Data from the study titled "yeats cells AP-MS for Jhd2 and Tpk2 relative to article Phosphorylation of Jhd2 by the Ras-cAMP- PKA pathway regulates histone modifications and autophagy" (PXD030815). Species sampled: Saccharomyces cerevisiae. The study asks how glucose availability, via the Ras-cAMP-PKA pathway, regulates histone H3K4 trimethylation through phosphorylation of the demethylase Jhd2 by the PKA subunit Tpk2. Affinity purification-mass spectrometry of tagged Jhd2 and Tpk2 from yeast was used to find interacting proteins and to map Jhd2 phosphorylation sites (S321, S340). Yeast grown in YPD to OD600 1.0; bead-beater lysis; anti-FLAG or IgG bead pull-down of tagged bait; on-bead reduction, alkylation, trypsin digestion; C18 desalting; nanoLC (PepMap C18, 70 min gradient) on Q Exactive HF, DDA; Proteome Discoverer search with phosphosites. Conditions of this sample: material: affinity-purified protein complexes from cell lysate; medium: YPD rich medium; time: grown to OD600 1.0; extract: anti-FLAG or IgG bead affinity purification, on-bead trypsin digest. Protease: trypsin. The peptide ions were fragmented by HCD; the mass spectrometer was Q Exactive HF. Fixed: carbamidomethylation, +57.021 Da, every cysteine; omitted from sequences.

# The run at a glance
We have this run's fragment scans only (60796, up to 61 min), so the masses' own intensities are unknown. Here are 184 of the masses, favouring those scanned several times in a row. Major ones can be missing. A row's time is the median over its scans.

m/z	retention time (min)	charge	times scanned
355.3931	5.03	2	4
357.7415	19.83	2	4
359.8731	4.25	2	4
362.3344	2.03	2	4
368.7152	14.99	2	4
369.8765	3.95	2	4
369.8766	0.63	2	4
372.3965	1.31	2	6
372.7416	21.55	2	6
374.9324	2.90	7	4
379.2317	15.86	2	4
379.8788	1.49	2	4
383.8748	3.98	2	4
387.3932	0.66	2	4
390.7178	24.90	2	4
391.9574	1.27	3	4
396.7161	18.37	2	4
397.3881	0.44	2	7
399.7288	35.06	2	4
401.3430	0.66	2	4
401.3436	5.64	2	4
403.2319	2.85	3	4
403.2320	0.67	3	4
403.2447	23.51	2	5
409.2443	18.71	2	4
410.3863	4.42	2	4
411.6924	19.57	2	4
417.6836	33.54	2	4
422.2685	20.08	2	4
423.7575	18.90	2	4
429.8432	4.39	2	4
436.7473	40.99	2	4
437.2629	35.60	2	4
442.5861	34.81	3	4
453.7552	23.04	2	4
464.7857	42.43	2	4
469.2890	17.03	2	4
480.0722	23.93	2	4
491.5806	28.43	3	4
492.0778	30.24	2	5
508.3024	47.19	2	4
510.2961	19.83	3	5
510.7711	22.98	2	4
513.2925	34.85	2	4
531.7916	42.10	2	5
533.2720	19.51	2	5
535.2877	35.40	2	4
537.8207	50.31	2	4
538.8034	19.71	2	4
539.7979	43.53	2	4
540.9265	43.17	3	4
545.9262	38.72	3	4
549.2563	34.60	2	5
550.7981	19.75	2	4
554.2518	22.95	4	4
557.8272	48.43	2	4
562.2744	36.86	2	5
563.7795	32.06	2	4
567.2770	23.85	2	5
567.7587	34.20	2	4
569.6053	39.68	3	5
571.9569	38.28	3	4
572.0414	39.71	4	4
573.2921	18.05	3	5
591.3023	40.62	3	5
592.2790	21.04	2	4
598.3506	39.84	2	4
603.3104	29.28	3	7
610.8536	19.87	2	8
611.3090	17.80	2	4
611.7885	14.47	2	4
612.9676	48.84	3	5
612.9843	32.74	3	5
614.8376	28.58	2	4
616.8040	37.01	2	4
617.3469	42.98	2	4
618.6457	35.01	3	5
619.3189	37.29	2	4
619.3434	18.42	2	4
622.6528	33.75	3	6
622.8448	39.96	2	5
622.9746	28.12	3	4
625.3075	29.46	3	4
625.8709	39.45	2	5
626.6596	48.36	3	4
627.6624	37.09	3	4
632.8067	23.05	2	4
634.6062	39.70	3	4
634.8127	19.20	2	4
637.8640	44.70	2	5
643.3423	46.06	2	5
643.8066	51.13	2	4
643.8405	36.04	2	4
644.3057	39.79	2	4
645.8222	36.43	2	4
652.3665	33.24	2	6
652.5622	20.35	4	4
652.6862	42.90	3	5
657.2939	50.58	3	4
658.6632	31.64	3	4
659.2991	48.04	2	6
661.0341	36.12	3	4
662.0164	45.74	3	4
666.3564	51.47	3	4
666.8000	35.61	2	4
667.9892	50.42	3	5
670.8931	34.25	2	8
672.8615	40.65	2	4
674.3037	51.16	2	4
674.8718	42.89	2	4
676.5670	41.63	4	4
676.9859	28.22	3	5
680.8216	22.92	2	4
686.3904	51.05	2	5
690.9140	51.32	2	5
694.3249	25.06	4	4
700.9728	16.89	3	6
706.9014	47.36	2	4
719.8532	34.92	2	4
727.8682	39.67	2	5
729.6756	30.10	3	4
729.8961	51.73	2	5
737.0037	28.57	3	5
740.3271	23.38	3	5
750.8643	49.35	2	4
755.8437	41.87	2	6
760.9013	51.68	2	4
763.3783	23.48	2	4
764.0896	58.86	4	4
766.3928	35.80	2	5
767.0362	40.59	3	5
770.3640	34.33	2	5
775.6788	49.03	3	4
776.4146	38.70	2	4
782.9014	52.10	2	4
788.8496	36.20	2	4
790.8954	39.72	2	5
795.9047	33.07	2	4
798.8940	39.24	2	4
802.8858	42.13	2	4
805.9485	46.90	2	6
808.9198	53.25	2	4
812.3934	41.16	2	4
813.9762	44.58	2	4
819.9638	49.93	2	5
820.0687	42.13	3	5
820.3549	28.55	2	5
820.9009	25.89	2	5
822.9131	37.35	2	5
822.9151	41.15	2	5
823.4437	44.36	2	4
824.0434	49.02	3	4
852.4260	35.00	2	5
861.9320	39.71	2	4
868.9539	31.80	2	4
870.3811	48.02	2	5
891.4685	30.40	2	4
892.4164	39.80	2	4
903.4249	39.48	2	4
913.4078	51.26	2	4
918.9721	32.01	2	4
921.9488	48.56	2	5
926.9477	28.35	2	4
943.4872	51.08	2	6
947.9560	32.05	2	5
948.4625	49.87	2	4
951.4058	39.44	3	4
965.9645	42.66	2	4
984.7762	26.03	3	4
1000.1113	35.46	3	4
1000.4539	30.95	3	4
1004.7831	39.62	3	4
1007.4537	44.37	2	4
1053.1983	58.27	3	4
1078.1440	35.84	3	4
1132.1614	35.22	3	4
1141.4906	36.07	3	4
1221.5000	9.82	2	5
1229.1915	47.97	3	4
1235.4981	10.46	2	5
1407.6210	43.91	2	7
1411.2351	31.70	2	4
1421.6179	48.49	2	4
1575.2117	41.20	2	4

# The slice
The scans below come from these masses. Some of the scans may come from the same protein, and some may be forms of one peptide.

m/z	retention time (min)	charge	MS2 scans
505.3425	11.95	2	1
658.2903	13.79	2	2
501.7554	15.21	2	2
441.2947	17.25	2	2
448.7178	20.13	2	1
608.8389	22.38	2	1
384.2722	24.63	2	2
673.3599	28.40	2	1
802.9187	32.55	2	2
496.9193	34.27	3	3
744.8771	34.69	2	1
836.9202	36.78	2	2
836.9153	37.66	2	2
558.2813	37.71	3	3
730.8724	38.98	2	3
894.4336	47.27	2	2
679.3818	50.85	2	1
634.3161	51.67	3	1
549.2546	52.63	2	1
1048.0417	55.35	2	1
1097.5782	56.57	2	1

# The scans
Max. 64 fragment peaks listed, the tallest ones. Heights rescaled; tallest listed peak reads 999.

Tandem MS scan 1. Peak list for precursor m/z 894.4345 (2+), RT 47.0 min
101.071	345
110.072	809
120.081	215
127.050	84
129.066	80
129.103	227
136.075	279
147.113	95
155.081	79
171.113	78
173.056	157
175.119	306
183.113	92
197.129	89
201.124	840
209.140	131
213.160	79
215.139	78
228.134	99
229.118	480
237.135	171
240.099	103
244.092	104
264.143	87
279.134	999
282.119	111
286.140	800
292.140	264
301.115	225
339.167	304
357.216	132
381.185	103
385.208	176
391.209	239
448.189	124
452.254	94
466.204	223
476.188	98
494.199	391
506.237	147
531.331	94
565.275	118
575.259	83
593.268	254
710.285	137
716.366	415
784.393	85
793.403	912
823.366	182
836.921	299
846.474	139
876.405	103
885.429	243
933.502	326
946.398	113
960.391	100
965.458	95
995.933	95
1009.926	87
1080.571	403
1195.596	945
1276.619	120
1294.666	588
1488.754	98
Sequence: DSPGHVDFSSEVTAALR, high
Assigned peaks: imm H = 110.072, imm F = 120.081, int(PG) = 155.081, y1 = 175.119, int(VT-H2O) = 183.113, int(VT) = 201.124, int(HV-CO) = 209.140, int(EV) = 229.118, int(HV) = 237.135, int(PGH) = 292.140, int(TAAL) = 357.216, int(PGHV) = 391.209, a5 = 466.204, b5-H2O = 476.188, b5 = 494.199, int(PGHVD) = 506.237, y5 = 531.331, a6 = 565.275, b6-H2O = 575.259, b6 = 593.268, y13++ = 716.366, y15-H2O++ = 784.393, y15++ = 793.403, y16++ = 836.921, y8 = 846.474, precursor-H2O++ = 885.429, y9 = 933.502, y10 = 1080.571, y11 = 1195.596, y12 = 1294.666, y14 = 1488.754

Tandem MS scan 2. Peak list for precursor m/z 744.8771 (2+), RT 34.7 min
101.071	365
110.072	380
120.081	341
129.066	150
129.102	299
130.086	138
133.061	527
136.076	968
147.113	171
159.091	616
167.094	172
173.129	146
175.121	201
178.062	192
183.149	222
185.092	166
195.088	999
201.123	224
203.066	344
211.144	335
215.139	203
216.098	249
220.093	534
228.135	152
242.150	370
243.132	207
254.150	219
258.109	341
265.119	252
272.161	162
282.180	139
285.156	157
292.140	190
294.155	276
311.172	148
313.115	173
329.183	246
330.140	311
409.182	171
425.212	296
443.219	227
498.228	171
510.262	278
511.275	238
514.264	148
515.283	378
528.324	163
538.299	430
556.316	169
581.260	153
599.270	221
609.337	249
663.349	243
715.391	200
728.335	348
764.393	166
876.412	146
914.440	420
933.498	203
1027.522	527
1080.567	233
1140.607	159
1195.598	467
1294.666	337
Relative to scan 1, the neutral mass is about 299.11 Da lighter. Shared peaks include that scan's y1, y9, y10, y11 and y12. Moved by the same mass: scan 1's b5 to 195.088 (b2 here), b6 to 294.155 (b3 here).
Sequence: GHVDFSSEVTAALR, medium
Assigned peaks: imm H = 110.072, imm F = 120.081, a2 = 167.094, y1 = 175.121, b2 = 195.088, int(VTA-H2O) = 254.150, int(VTA) = 272.161, b3 = 294.155, b4 = 409.182, y9 = 933.498, y10 = 1080.567, y11 = 1195.598, y12 = 1294.666

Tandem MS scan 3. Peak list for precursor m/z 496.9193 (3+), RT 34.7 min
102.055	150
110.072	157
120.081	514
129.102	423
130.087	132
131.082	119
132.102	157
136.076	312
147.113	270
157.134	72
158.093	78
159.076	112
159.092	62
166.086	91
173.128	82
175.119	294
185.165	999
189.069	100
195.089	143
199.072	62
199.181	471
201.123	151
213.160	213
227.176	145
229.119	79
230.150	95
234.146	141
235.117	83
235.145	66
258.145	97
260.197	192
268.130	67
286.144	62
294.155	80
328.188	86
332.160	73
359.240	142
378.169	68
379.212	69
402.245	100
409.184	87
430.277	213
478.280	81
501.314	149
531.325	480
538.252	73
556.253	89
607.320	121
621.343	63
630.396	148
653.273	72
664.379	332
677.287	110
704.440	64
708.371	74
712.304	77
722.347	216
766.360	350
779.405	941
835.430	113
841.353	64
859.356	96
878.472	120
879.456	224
Compared with scan 1, this peptide measures about 299.12 Da lighter. Recurring here: that scan's y1 and y5. Moved by the same mass: that scan's b6 to 294.155 (b3 here).
Sequence: GHVDFSSEVTAALR, high
Assigned peaks: imm E = 102.055, imm H = 110.072, imm F = 120.081, y1-NH3 = 158.093, y1 = 175.119, b2 = 195.089, b3 = 294.155, y3 = 359.240, b4 = 409.184, y4 = 430.277, y5 = 531.325, b5 = 556.253, y6 = 630.396, b7-H2O = 712.304, b8-H2O = 841.353, b8 = 859.356

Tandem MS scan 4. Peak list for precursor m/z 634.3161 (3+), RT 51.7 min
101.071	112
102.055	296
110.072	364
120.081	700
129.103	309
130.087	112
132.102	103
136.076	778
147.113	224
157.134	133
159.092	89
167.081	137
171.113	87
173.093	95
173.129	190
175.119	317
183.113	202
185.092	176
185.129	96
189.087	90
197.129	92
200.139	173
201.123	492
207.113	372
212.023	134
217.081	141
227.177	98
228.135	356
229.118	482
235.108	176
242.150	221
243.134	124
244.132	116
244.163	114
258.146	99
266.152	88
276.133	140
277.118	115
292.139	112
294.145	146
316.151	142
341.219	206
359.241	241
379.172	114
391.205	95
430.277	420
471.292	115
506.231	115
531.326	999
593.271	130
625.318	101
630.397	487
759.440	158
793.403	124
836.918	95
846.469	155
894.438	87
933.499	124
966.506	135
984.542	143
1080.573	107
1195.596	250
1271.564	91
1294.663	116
Compared with scan 1, the neutral mass is about 113.07 Da heavier. Shared peaks include scan 1's y5, y8, y9, y10, y11, y12, y15++ and y16++.
Sequence: IDSPGHVDFSSEVTAALR, high
Assigned peaks: imm E = 102.055, imm H = 110.072, imm F = 120.081, int(AL-CO) = 157.134, int(SP-H2O) = 167.081, int(TA) = 173.093, y1 = 175.119, int(SP) = 185.092, int(AL) = 185.129, int(SE-CO) = 189.087, a2 = 201.123, int(FS-CO) = 207.113, int(SE) = 217.081, b2 = 229.118, int(FS) = 235.108, int(TAA) = 244.132, int(PGH) = 292.139, b3 = 316.151, y3 = 359.241, int(SPGH) = 379.172, y4 = 430.277, y5 = 531.326, y6 = 630.397, y7 = 759.440, y15++ = 793.403, y16++ = 836.918, y8 = 846.469, y17++ = 894.438, y9 = 933.499, y10 = 1080.573, y11 = 1195.596, b12 = 1271.564, y12 = 1294.663

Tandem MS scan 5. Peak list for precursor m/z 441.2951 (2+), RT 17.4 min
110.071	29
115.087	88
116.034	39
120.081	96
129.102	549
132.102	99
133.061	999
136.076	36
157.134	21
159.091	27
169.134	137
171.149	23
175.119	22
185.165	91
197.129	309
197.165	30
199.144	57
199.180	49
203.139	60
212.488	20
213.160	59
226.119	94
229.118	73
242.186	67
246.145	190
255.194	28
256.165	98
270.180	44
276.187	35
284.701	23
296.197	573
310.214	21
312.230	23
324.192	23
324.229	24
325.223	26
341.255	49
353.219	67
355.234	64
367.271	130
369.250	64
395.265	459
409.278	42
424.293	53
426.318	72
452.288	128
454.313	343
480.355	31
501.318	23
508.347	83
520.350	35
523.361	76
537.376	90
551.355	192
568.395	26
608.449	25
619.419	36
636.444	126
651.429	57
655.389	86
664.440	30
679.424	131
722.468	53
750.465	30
Sequence: IKPVVVIN, fairly high
Assigned peaks: y1-NH3 = 116.034, y1 = 133.061, y2-NH3 = 229.118, b2 = 242.186, y2 = 246.145, int(PVV) = 296.197, b6-NH3++ = 310.214, int(VVI) = 312.230, int(KPV) = 325.223, int(PVVV) = 395.265, int(KPVV) = 424.293, int(PVVVI) = 508.347, b5-NH3 = 520.350, b5 = 537.376, a6 = 608.449, b6-NH3 = 619.419, b6 = 636.444

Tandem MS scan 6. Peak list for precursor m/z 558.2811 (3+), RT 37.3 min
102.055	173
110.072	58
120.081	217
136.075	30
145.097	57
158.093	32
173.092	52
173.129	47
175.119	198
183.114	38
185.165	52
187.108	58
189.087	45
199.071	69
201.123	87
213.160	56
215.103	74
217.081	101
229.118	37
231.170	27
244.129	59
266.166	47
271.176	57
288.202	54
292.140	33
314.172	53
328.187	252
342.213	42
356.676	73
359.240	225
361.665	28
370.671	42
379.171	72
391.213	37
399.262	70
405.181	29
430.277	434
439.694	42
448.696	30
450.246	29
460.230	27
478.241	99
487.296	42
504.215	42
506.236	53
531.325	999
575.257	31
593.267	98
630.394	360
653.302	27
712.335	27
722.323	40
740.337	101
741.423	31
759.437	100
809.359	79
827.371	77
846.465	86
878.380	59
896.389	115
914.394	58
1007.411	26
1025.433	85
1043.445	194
Relative to scan 1, this peptide measures about 115.03 Da lighter. Shared peaks include that scan's y1, y5 and y8. Shifted by that mass: that scan's b5 to 379.171 (b4 here), b6 to 478.241 (b5 here).
Sequence: SPGHVDFSSEVTAALR, high
Assigned peaks: imm E = 102.055, imm H = 110.072, imm F = 120.081, int(TA-CO) = 145.097, y1-NH3 = 158.093, int(TA) = 173.092, int(VT-CO) = 173.129, y1 = 175.119, int(VT-H2O) = 183.114, int(VD-CO) = 187.108, int(SE-CO) = 189.087, int(SE-H2O) = 199.071, int(VT) = 201.123, int(VD) = 215.103, int(SE) = 217.081, int(EV) = 229.118, int(TAA) = 244.129, y5++ = 266.166, y2-NH3 = 271.176, y2 = 288.202, int(PGH) = 292.140, y3-NH3 = 342.213, y3 = 359.240, b7-H2O++ = 361.665, b7++ = 370.671, b4 = 379.171, b8-H2O++ = 405.181, y4 = 430.277, b9-H2O++ = 448.696, a5 = 450.246, b5-H2O = 460.230, b5 = 478.241, int(PGHVD) = 506.236, y5 = 531.325, b6-H2O = 575.257, b6 = 593.267, y6 = 630.394, int(PGHVDF) = 653.302, b7-H2O = 722.323, b7 = 740.337, y7-H2O = 741.423, y7 = 759.437, b8-H2O = 809.359, b8 = 827.371, y8 = 846.465, b9-H2O = 896.389, b9 = 914.394, b10-H2O = 1025.433, b10 = 1043.445

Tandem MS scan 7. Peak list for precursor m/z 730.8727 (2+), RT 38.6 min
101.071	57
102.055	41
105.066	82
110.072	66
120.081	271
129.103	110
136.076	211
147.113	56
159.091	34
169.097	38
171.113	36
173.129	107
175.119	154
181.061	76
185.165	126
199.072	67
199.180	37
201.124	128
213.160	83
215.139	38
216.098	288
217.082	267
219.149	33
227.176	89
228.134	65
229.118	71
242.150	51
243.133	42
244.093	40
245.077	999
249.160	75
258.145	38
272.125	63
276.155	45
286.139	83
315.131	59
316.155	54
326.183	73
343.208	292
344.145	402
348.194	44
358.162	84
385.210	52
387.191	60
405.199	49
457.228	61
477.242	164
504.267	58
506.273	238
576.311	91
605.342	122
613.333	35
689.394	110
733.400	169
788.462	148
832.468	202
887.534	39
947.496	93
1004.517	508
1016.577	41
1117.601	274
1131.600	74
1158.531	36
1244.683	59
Sequence: DEVLGDVQVYPAR, high
Assigned peaks: imm Q = 101.071, imm E = 102.055, imm Y = 136.076, int(PA) = 169.097, int(LG) = 171.113, y1 = 175.119, int(VL-CO) = 185.165, int(EV-CO) = 201.124, int(VL) = 213.160, a2 = 217.082, int(VQ) = 228.134, int(EV) = 229.118, b2 = 245.077, int(GDV) = 272.125, int(LGD) = 286.139, y3-NH3 = 326.183, y3 = 343.208, b3 = 344.145, int(VLGD) = 385.210, b4 = 457.228, y4 = 506.273, y5 = 605.342, y6 = 733.400, y7 = 832.468, y8 = 947.496, y9 = 1004.517, y10 = 1117.601

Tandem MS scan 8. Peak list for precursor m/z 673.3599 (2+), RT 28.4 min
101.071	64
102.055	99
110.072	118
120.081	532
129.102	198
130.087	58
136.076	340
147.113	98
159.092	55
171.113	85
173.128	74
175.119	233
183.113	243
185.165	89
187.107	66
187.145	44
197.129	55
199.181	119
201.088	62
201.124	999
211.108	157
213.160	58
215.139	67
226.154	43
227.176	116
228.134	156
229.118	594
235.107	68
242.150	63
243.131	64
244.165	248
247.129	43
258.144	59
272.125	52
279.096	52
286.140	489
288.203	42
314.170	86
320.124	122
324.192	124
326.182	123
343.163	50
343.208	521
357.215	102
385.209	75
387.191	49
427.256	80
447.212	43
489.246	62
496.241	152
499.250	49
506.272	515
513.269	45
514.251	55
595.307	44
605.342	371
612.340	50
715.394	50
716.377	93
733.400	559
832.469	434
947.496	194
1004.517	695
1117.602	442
Relative to scan 7, this peptide measures about 115.03 Da lighter. Shared peaks include scan 7's y3, y4, y5, y6, y7, y8, y9 and y10. Shifted by that mass: that scan's b3 to 229.118 (b2 here).
Sequence: EVLGDVQVYPAR, high
Assigned peaks: imm Q = 101.071, a1 = 102.055, imm Y = 136.076, int(LG) = 171.113, y1 = 175.119, int(VL-CO) = 185.165, a2 = 201.124, b2-H2O = 211.108, int(VL) = 213.160, int(VQ) = 228.134, b2 = 229.118, int(GDV) = 272.125, int(LGD) = 286.140, b3-H2O = 324.192, y3-NH3 = 326.182, int(DVQ) = 343.163, y3 = 343.208, int(VLGD) = 385.209, y4-NH3 = 489.246, b5-H2O = 496.241, y4 = 506.272, b5 = 514.251, b6-H2O = 595.307, y5 = 605.342, y6-NH3 = 716.377, y6 = 733.400, y7 = 832.469, y8 = 947.496, y9 = 1004.517, y10 = 1117.602

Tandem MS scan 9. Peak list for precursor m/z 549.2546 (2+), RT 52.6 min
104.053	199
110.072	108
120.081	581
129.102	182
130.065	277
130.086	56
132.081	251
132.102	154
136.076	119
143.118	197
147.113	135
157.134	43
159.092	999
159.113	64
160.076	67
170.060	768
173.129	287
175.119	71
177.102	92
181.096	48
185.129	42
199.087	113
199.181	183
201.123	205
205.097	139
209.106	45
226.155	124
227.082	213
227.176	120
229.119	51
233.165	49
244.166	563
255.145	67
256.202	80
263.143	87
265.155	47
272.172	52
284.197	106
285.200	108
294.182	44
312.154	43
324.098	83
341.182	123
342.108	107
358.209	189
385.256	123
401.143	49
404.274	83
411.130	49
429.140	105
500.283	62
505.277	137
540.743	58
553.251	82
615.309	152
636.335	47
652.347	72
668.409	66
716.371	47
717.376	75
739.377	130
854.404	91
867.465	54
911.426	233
Sequence: WGDSFFNPK, high
Assigned peaks: imm F = 120.081, y1-H2O = 129.102, y1-NH3 = 130.086, y1 = 147.113, imm W = 159.092, y2-H2O = 226.155, y2 = 244.166, y3-NH3 = 341.182, y3 = 358.209, y4 = 505.277, precursor-NH3++ = 540.743, y5 = 652.347, y6 = 739.377, y7 = 854.404, y8 = 911.426

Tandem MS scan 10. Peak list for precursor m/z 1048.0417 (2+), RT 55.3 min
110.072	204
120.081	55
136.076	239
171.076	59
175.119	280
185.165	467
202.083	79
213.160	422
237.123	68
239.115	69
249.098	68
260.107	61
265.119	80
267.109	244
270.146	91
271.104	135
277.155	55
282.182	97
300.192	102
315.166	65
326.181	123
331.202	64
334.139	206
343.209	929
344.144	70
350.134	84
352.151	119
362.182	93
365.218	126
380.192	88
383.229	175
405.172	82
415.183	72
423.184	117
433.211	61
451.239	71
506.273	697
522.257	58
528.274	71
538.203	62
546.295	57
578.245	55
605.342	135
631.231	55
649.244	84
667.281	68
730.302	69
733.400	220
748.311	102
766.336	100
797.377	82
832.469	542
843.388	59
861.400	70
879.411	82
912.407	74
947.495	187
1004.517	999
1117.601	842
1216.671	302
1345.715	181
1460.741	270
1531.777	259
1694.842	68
Against scan 7, the neutral mass is about 634.34 Da heavier. Recurring here: scan 7's y3, y4, y5, y6, y7, y8, y9 and y10. Moved by the same mass: that scan's b2 to 879.411 (b8 here).
Sequence: IVSTYADEVLGDVQVYPAR, high
Assigned peaks: imm Y = 136.076, y1 = 175.119, a2 = 185.165, b2 = 213.160, int(TY-CO) = 237.123, int(TY) = 265.119, b3-H2O = 282.182, b3 = 300.192, y3-NH3 = 326.181, int(STY-H2O) = 334.139, y3 = 343.209, int(DEV) = 344.144, int(YAD) = 350.134, int(STY) = 352.151, b4-H2O = 383.229, int(ADEV) = 415.183, y4 = 506.273, b5-H2O = 546.295, y5 = 605.342, y6 = 733.400, y7 = 832.469, b8-H2O = 861.400, b8 = 879.411, y8 = 947.495, y9 = 1004.517, y10 = 1117.601, y11 = 1216.671, y12 = 1345.715, y13 = 1460.741, y14 = 1531.777, y15 = 1694.842

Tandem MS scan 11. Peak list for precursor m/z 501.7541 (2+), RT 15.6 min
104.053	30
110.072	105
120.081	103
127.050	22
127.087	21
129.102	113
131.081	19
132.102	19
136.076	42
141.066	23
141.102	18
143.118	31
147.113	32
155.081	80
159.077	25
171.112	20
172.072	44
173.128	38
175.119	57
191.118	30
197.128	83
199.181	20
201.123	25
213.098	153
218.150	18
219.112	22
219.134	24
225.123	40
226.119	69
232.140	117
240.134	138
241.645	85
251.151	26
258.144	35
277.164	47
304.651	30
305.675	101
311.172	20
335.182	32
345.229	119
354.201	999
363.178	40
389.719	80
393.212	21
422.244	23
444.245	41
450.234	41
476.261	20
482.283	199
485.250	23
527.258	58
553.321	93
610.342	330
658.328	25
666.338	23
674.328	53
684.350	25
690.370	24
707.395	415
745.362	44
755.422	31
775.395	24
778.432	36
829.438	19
Sequence: GTVAFGSGLHG, fairly high
Assigned peaks: imm H = 110.072, imm F = 120.081, a2 = 131.081, b2-H2O = 141.066, b2 = 159.077, y2 = 213.098, b3-H2O = 240.134, b3 = 258.144, b4-H2O = 311.172, y6 = 527.258, y7 = 674.328, y8 = 745.362

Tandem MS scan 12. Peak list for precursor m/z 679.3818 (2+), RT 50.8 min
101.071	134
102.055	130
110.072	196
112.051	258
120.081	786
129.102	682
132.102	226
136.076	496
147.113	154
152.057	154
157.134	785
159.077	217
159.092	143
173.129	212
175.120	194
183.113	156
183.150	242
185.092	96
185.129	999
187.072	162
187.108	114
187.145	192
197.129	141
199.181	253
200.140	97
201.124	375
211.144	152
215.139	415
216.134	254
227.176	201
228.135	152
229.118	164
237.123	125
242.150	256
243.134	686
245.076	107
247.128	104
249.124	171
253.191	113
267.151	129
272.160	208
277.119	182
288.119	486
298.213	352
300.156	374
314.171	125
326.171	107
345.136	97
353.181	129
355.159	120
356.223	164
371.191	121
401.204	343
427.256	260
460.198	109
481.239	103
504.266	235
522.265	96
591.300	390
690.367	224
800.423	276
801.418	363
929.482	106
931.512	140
Sequence: ALLELQVSKEDL, high
Assigned peaks: imm Q = 101.071, imm E = 102.055, y1 = 132.102, a2 = 157.134, b2 = 185.129, y2-H2O = 229.118, y2 = 247.128, b3 = 298.213, int(ELQ-H2O) = 353.181, int(ELQ) = 371.191, y7-NH3++ = 401.204, b4 = 427.256, y4 = 504.266, y9-NH3++ = 522.265, y5 = 591.300, y6 = 690.367, y7-H2O = 800.423, y8 = 931.512

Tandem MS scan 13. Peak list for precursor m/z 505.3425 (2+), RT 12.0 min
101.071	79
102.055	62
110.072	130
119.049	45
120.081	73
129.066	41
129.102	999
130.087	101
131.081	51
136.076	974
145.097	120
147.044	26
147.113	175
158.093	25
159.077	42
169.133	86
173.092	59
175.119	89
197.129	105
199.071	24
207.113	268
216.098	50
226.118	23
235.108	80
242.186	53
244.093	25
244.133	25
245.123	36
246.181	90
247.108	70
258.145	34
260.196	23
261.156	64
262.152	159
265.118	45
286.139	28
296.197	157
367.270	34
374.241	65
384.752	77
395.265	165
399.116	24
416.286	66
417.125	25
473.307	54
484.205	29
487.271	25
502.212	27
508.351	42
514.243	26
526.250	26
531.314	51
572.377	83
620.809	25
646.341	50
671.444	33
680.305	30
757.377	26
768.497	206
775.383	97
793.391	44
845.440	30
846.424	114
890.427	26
Against scan 5, the neutral mass is about 128.09 Da heavier. The peaks in common include that scan's b2. Shifted by that mass: that scan's y1 to 261.156 (y2 here), y2 to 374.241 (y3 here).
Sequence: IKPVVVINK, high
Assigned peaks: y1-H2O = 129.102, y1-NH3 = 130.087, y1 = 147.113, b2 = 242.186, y2 = 261.156, y3 = 374.241, y7++ = 384.752, y4 = 473.307, y5 = 572.377, y6 = 671.444, y7 = 768.497

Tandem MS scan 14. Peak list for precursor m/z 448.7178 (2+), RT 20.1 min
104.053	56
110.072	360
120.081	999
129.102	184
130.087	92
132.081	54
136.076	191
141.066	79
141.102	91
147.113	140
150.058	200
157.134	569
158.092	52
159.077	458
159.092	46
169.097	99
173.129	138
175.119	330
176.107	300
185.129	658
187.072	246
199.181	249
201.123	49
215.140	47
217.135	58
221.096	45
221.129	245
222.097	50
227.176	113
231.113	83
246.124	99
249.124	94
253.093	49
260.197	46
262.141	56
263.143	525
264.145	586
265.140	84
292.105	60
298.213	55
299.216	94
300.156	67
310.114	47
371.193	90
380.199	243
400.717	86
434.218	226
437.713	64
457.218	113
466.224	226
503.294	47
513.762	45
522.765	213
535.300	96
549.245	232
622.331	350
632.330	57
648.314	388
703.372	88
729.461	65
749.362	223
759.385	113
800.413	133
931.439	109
Sequence: FTVDQMR, high
Assigned peaks: imm M = 104.053, imm F = 120.081, y1-NH3 = 158.092, y1 = 175.119, a2 = 221.129, b2-H2O = 231.113, b2 = 249.124, y3 = 434.218, y4 = 549.245, y5 = 648.314, y6 = 749.362

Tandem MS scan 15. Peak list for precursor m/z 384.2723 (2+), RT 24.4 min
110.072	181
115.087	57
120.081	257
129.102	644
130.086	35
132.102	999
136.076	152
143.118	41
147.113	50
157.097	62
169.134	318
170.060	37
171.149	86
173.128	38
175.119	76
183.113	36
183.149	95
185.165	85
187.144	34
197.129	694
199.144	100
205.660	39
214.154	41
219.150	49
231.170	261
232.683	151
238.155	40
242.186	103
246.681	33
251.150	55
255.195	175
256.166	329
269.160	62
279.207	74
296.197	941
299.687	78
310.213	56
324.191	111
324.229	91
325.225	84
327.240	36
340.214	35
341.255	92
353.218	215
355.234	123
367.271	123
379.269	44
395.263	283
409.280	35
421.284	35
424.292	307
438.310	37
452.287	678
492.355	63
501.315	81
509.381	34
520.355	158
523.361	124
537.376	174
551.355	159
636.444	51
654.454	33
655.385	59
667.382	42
Against scan 5, this peptide measures about 114.05 Da lighter. Recurring here: scan 5's b2, b5 and b6. Moved by the same mass: scan 5's y2 to 132.102 (y1 here).
Sequence: IKPVVVI, fairly high
Assigned peaks: y1 = 132.102, y2 = 231.170, b2 = 242.186, b6-NH3++ = 310.213, b4-NH3 = 421.284, b4 = 438.310, a5 = 509.381, b5-NH3 = 520.355, b5 = 537.376, b6 = 636.444, y6 = 654.454

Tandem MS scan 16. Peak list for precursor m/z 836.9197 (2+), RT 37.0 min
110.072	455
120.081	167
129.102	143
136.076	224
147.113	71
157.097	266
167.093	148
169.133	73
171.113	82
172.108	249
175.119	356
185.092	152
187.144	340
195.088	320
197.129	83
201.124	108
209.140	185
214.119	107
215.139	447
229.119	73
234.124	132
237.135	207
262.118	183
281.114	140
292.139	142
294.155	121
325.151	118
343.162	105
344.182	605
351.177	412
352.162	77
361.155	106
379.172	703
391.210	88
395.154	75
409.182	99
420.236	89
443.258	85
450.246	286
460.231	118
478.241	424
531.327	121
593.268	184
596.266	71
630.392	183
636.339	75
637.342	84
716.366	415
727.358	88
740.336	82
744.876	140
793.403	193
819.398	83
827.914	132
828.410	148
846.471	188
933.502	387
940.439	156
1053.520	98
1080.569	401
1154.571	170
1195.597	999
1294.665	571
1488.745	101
The same neutral mass as scan 6, at another charge and at about the same time. The peaks in common include scan 6's b4, b5, b6, b7, y1, y5, y6 and y8.
Sequence: SPGHVDFSSEVTAALR, high
Assigned peaks: imm H = 110.072, imm F = 120.081, a2 = 157.097, int(GH-CO) = 167.093, y1 = 175.119, b2 = 185.092, int(GH) = 195.088, int(VT) = 201.124, int(HV-CO) = 209.140, a3 = 214.119, int(EV) = 229.119, int(HV) = 237.135, int(PGH) = 292.139, int(GHV) = 294.155, a4 = 351.177, int(HVD) = 352.162, b4 = 379.172, int(PGHV) = 391.210, int(GHVD) = 409.182, a5 = 450.246, b5-H2O = 460.231, b5 = 478.241, y5 = 531.327, b6 = 593.268, y6 = 630.392, y13++ = 716.366, b7 = 740.336, y14++ = 744.876, y15++ = 793.403, precursor-H2O++ = 827.914, precursor-NH3++ = 828.410, y8 = 846.471, y9 = 933.502, y10 = 1080.569, y11 = 1195.597, y12 = 1294.665, y14 = 1488.745

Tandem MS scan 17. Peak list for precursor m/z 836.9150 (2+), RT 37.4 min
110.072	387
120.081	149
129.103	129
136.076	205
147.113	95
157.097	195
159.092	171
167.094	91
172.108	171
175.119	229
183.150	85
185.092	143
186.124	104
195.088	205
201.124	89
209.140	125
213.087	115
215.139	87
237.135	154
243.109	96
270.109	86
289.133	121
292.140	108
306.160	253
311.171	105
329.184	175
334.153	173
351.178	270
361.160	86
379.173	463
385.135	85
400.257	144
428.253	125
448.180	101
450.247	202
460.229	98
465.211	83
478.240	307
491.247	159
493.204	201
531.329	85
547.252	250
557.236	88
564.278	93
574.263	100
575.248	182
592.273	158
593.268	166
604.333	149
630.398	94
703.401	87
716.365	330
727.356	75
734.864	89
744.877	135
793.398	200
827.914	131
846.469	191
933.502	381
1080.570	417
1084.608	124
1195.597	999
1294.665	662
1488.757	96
The same neutral mass as scan 6, at another charge and at about the same time. Recurring here: that scan's b4, b5, b6, y1, y5, y6 and y8.
Sequence: SPGHVDFSSEVTAALR, high
Assigned peaks: imm H = 110.072, imm F = 120.081, a2 = 157.097, int(GH-CO) = 167.094, y1 = 175.119, b2 = 185.092, int(GH) = 195.088, int(VT) = 201.124, int(HV-CO) = 209.140, int(HV) = 237.135, int(PGH) = 292.140, a4 = 351.178, b4-H2O = 361.160, b4 = 379.173, a5 = 450.247, b5-H2O = 460.229, b5 = 478.240, y5 = 531.329, b6 = 593.268, y6 = 630.398, y13++ = 716.365, y14++ = 744.877, y15++ = 793.398, precursor-H2O++ = 827.914, y8 = 846.469, y9 = 933.502, y10 = 1080.570, y11 = 1195.597, y12 = 1294.665, y14 = 1488.757

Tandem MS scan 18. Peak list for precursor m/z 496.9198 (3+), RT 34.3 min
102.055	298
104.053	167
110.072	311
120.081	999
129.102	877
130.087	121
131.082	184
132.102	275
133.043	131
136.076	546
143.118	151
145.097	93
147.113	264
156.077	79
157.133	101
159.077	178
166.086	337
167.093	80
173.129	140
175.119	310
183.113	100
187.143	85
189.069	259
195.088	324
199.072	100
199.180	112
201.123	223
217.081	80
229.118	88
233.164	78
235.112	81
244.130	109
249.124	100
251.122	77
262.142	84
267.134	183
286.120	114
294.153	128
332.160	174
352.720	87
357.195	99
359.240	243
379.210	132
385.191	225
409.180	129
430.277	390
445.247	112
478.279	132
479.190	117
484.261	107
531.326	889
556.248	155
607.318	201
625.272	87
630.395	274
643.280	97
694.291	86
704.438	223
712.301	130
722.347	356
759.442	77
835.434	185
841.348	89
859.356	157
The same precursor as scan 3 and at about the same time. Recurring here: that scan's b4, b5, b8, y1, y3, y4, y5 and y6.
Sequence: GHVDFSSEVTAALR, high
Assigned peaks: imm E = 102.055, imm H = 110.072, imm F = 120.081, a2 = 167.093, y1 = 175.119, b2 = 195.088, int(TAA) = 244.130, b3 = 294.153, y3 = 359.240, b4 = 409.180, y4 = 430.277, y5 = 531.326, b5 = 556.248, b6-H2O = 625.272, y6 = 630.395, b6 = 643.280, b7-H2O = 712.301, y7 = 759.442, b8-H2O = 841.348, b8 = 859.356

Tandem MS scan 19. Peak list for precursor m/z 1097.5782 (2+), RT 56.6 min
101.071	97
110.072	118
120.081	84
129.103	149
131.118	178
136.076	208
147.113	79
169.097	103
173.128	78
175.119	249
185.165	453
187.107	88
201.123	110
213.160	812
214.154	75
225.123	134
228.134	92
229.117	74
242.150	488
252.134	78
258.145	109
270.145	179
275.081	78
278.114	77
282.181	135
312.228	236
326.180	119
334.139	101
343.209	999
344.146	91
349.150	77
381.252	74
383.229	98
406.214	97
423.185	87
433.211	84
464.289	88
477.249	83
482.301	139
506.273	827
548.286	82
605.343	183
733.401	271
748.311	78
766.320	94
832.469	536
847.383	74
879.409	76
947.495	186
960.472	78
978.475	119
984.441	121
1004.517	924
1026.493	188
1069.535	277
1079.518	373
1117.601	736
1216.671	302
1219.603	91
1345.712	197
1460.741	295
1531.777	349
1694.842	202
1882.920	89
Relative to scan 10, this peptide measures about 99.07 Da heavier. The peaks in common include that scan's y8, y9, y10, y11, y12, y13, y14 and y15. Shifted by that mass: scan 10's b2 to 312.228 (b3 here), b8 to 978.475 (b9 here).
Sequence: VIVSTYADEVLGDVQVYPAR, high
Assigned peaks: imm Q = 101.071, imm Y = 136.076, int(PA) = 169.097, y1 = 175.119, a2 = 185.165, int(VS) = 187.107, int(EV-CO) = 201.123, b2 = 213.160, int(VQ) = 228.134, int(EV) = 229.117, b3 = 312.228, y3-NH3 = 326.180, y3 = 343.209, int(DEV) = 344.146, b4-H2O = 381.252, int(STYA) = 423.185, b5-H2O = 482.301, y4 = 506.273, y5 = 605.343, y6 = 733.401, y7 = 832.469, y8 = 947.495, b9-H2O = 960.472, b9 = 978.475, y9 = 1004.517, y10 = 1117.601, y11 = 1216.671, y12 = 1345.712, y13 = 1460.741, y14 = 1531.777, y15 = 1694.842, y17 = 1882.920

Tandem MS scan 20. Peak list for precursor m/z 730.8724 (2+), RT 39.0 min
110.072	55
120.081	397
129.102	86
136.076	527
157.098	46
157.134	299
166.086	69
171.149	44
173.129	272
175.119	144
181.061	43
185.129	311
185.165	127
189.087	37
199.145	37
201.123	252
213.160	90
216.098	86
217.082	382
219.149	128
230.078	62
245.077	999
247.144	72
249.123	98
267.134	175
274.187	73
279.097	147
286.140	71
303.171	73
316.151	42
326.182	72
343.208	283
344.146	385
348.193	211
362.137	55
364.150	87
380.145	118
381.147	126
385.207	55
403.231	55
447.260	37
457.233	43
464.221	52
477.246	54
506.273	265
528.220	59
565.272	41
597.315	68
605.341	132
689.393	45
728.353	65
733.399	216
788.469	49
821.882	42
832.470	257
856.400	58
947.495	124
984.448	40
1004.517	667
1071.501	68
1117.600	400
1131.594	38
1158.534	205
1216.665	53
Same precursor as scan 7 and at about the same time. Shared peaks include scan 7's y3, y4, y5, y6, y7, y8, y9 and y10.
Sequence: DEVLGDVQVYPAR, high
Assigned peaks: imm Y = 136.076, y1 = 175.119, int(VL-CO) = 185.165, int(VL) = 213.160, a2 = 217.082, b2 = 245.077, int(LGD) = 286.140, a3 = 316.151, y3-NH3 = 326.182, y3 = 343.208, b3 = 344.146, int(VLGD) = 385.207, b4 = 457.233, y4 = 506.273, y5 = 605.341, b7 = 728.353, y6 = 733.399, y7 = 832.470, b8 = 856.400, y8 = 947.495, y9 = 1004.517, y10 = 1117.600, y11 = 1216.665

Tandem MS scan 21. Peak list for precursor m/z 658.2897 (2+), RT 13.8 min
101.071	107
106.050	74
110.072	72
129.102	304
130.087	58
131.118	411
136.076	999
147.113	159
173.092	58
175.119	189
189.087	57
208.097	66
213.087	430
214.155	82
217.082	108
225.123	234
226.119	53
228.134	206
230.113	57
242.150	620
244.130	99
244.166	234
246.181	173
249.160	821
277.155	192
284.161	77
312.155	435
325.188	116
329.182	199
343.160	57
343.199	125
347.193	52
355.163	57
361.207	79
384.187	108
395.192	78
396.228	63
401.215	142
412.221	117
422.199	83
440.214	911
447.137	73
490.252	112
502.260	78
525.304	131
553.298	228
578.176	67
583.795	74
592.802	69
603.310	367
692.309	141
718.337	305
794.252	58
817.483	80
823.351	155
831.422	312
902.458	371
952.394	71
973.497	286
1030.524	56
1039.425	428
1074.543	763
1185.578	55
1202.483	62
Sequence: LYSEMSDEDVK, high
Assigned peaks: y1-H2O = 129.102, y1-NH3 = 130.087, imm Y = 136.076, y1 = 147.113, y2 = 246.181, a2 = 249.160, b2 = 277.155, y3-H2O = 343.199, y3 = 361.207, int(SDED) = 447.137, y4 = 490.252, y6 = 692.309, y7 = 823.351, y8 = 952.394, y9 = 1039.425, y10 = 1202.483

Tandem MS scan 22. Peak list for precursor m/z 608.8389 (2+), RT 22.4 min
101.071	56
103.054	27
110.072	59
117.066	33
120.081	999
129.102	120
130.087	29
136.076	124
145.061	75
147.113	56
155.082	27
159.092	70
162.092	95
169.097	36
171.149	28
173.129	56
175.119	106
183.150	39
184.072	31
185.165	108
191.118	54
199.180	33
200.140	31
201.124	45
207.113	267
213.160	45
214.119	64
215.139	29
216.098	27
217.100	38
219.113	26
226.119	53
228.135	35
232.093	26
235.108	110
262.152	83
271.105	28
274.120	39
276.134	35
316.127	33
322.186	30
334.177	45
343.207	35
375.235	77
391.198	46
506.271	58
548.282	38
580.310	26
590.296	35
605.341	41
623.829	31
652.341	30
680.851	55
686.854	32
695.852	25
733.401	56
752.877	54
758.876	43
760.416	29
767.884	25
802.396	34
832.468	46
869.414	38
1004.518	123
Relative to scan 8, the neutral mass is about 129.04 Da lighter. Recurring here: scan 8's y1, y3, y4, y5, y6, y7 and y9.
Sequence: VLGDVQVYPAR, fairly high
Assigned peaks: imm Q = 101.071, imm Y = 136.076, y1 = 175.119, a2 = 185.165, b2 = 213.160, y3 = 343.207, y4 = 506.271, y5 = 605.341, y6 = 733.401, y7 = 832.468, y9 = 1004.518

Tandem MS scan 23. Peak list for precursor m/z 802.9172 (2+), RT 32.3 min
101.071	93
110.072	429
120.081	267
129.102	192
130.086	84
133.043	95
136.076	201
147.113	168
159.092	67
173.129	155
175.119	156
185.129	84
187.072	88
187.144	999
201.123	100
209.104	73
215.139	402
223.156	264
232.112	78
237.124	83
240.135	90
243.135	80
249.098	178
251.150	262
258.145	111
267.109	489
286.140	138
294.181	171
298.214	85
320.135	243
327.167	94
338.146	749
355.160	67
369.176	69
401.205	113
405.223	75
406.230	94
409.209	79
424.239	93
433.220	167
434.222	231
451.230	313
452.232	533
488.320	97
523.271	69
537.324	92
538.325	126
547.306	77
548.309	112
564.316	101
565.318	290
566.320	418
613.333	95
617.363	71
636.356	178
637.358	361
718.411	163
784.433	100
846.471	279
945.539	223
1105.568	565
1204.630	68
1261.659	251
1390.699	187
Sequence: TIEGVCVQTETVLR, high
Assigned peaks: imm Q = 101.071, imm C(cam) = 133.043, y1 = 175.119, a2 = 187.144, b2 = 215.139, int(EGV) = 286.140, b4 = 401.205, y4 = 488.320, y5 = 617.363, y6 = 718.411, y7 = 846.471, y8 = 945.539, y9 = 1105.568, y10 = 1204.630, y11 = 1261.659, y12 = 1390.699

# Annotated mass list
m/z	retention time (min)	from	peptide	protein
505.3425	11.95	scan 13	IKPVVVINK	EFT1
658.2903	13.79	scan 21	LYSEMSDEDVK	EFT1
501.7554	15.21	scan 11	GTVAFGSGLHG	EFT1
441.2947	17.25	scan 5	IKPVVVIN	EFT1
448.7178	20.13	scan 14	FTVDQMR	EFT1
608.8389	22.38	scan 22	VLGDVQVYPAR	EFT1
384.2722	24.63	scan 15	IKPVVVI	EFT1
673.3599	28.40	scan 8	EVLGDVQVYPAR	EFT1
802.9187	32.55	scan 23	TIEGVCVQTETVLR	EFT1
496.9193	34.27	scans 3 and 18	GHVDFSSEVTAALR	EFT1
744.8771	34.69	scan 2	GHVDFSSEVTAALR (uncertain)	EFT1, if the peptide is right
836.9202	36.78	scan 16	SPGHVDFSSEVTAALR	EFT1
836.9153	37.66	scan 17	SPGHVDFSSEVTAALR	EFT1
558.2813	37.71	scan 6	SPGHVDFSSEVTAALR	EFT1
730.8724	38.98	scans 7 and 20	DEVLGDVQVYPAR	EFT1
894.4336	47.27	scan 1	DSPGHVDFSSEVTAALR	EFT1
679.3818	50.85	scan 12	ALLELQVSKEDL	EFT1
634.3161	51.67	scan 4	IDSPGHVDFSSEVTAALR	EFT1
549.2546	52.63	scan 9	WGDSFFNPK	EFT1
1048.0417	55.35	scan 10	IVSTYADEVLGDVQVYPAR	EFT1
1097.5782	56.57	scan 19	VIVSTYADEVLGDVQVYPAR	EFT1

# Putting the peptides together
- Scans 1, 3, 4, 5, 6, 7, 8, 9, 10, 11, 12, 13, 14, 15, 16, 17, 18, 19, 20, 21, 22 and 23: 18 peptides of Elongation factor 2 (EFT1, P32324). These scans cover residues 4-10, 77-87, 103-120, 131-144, 151-159, 163-174, 187-217 and 245-253 of its 842 residues. Scan 2 may belong here too.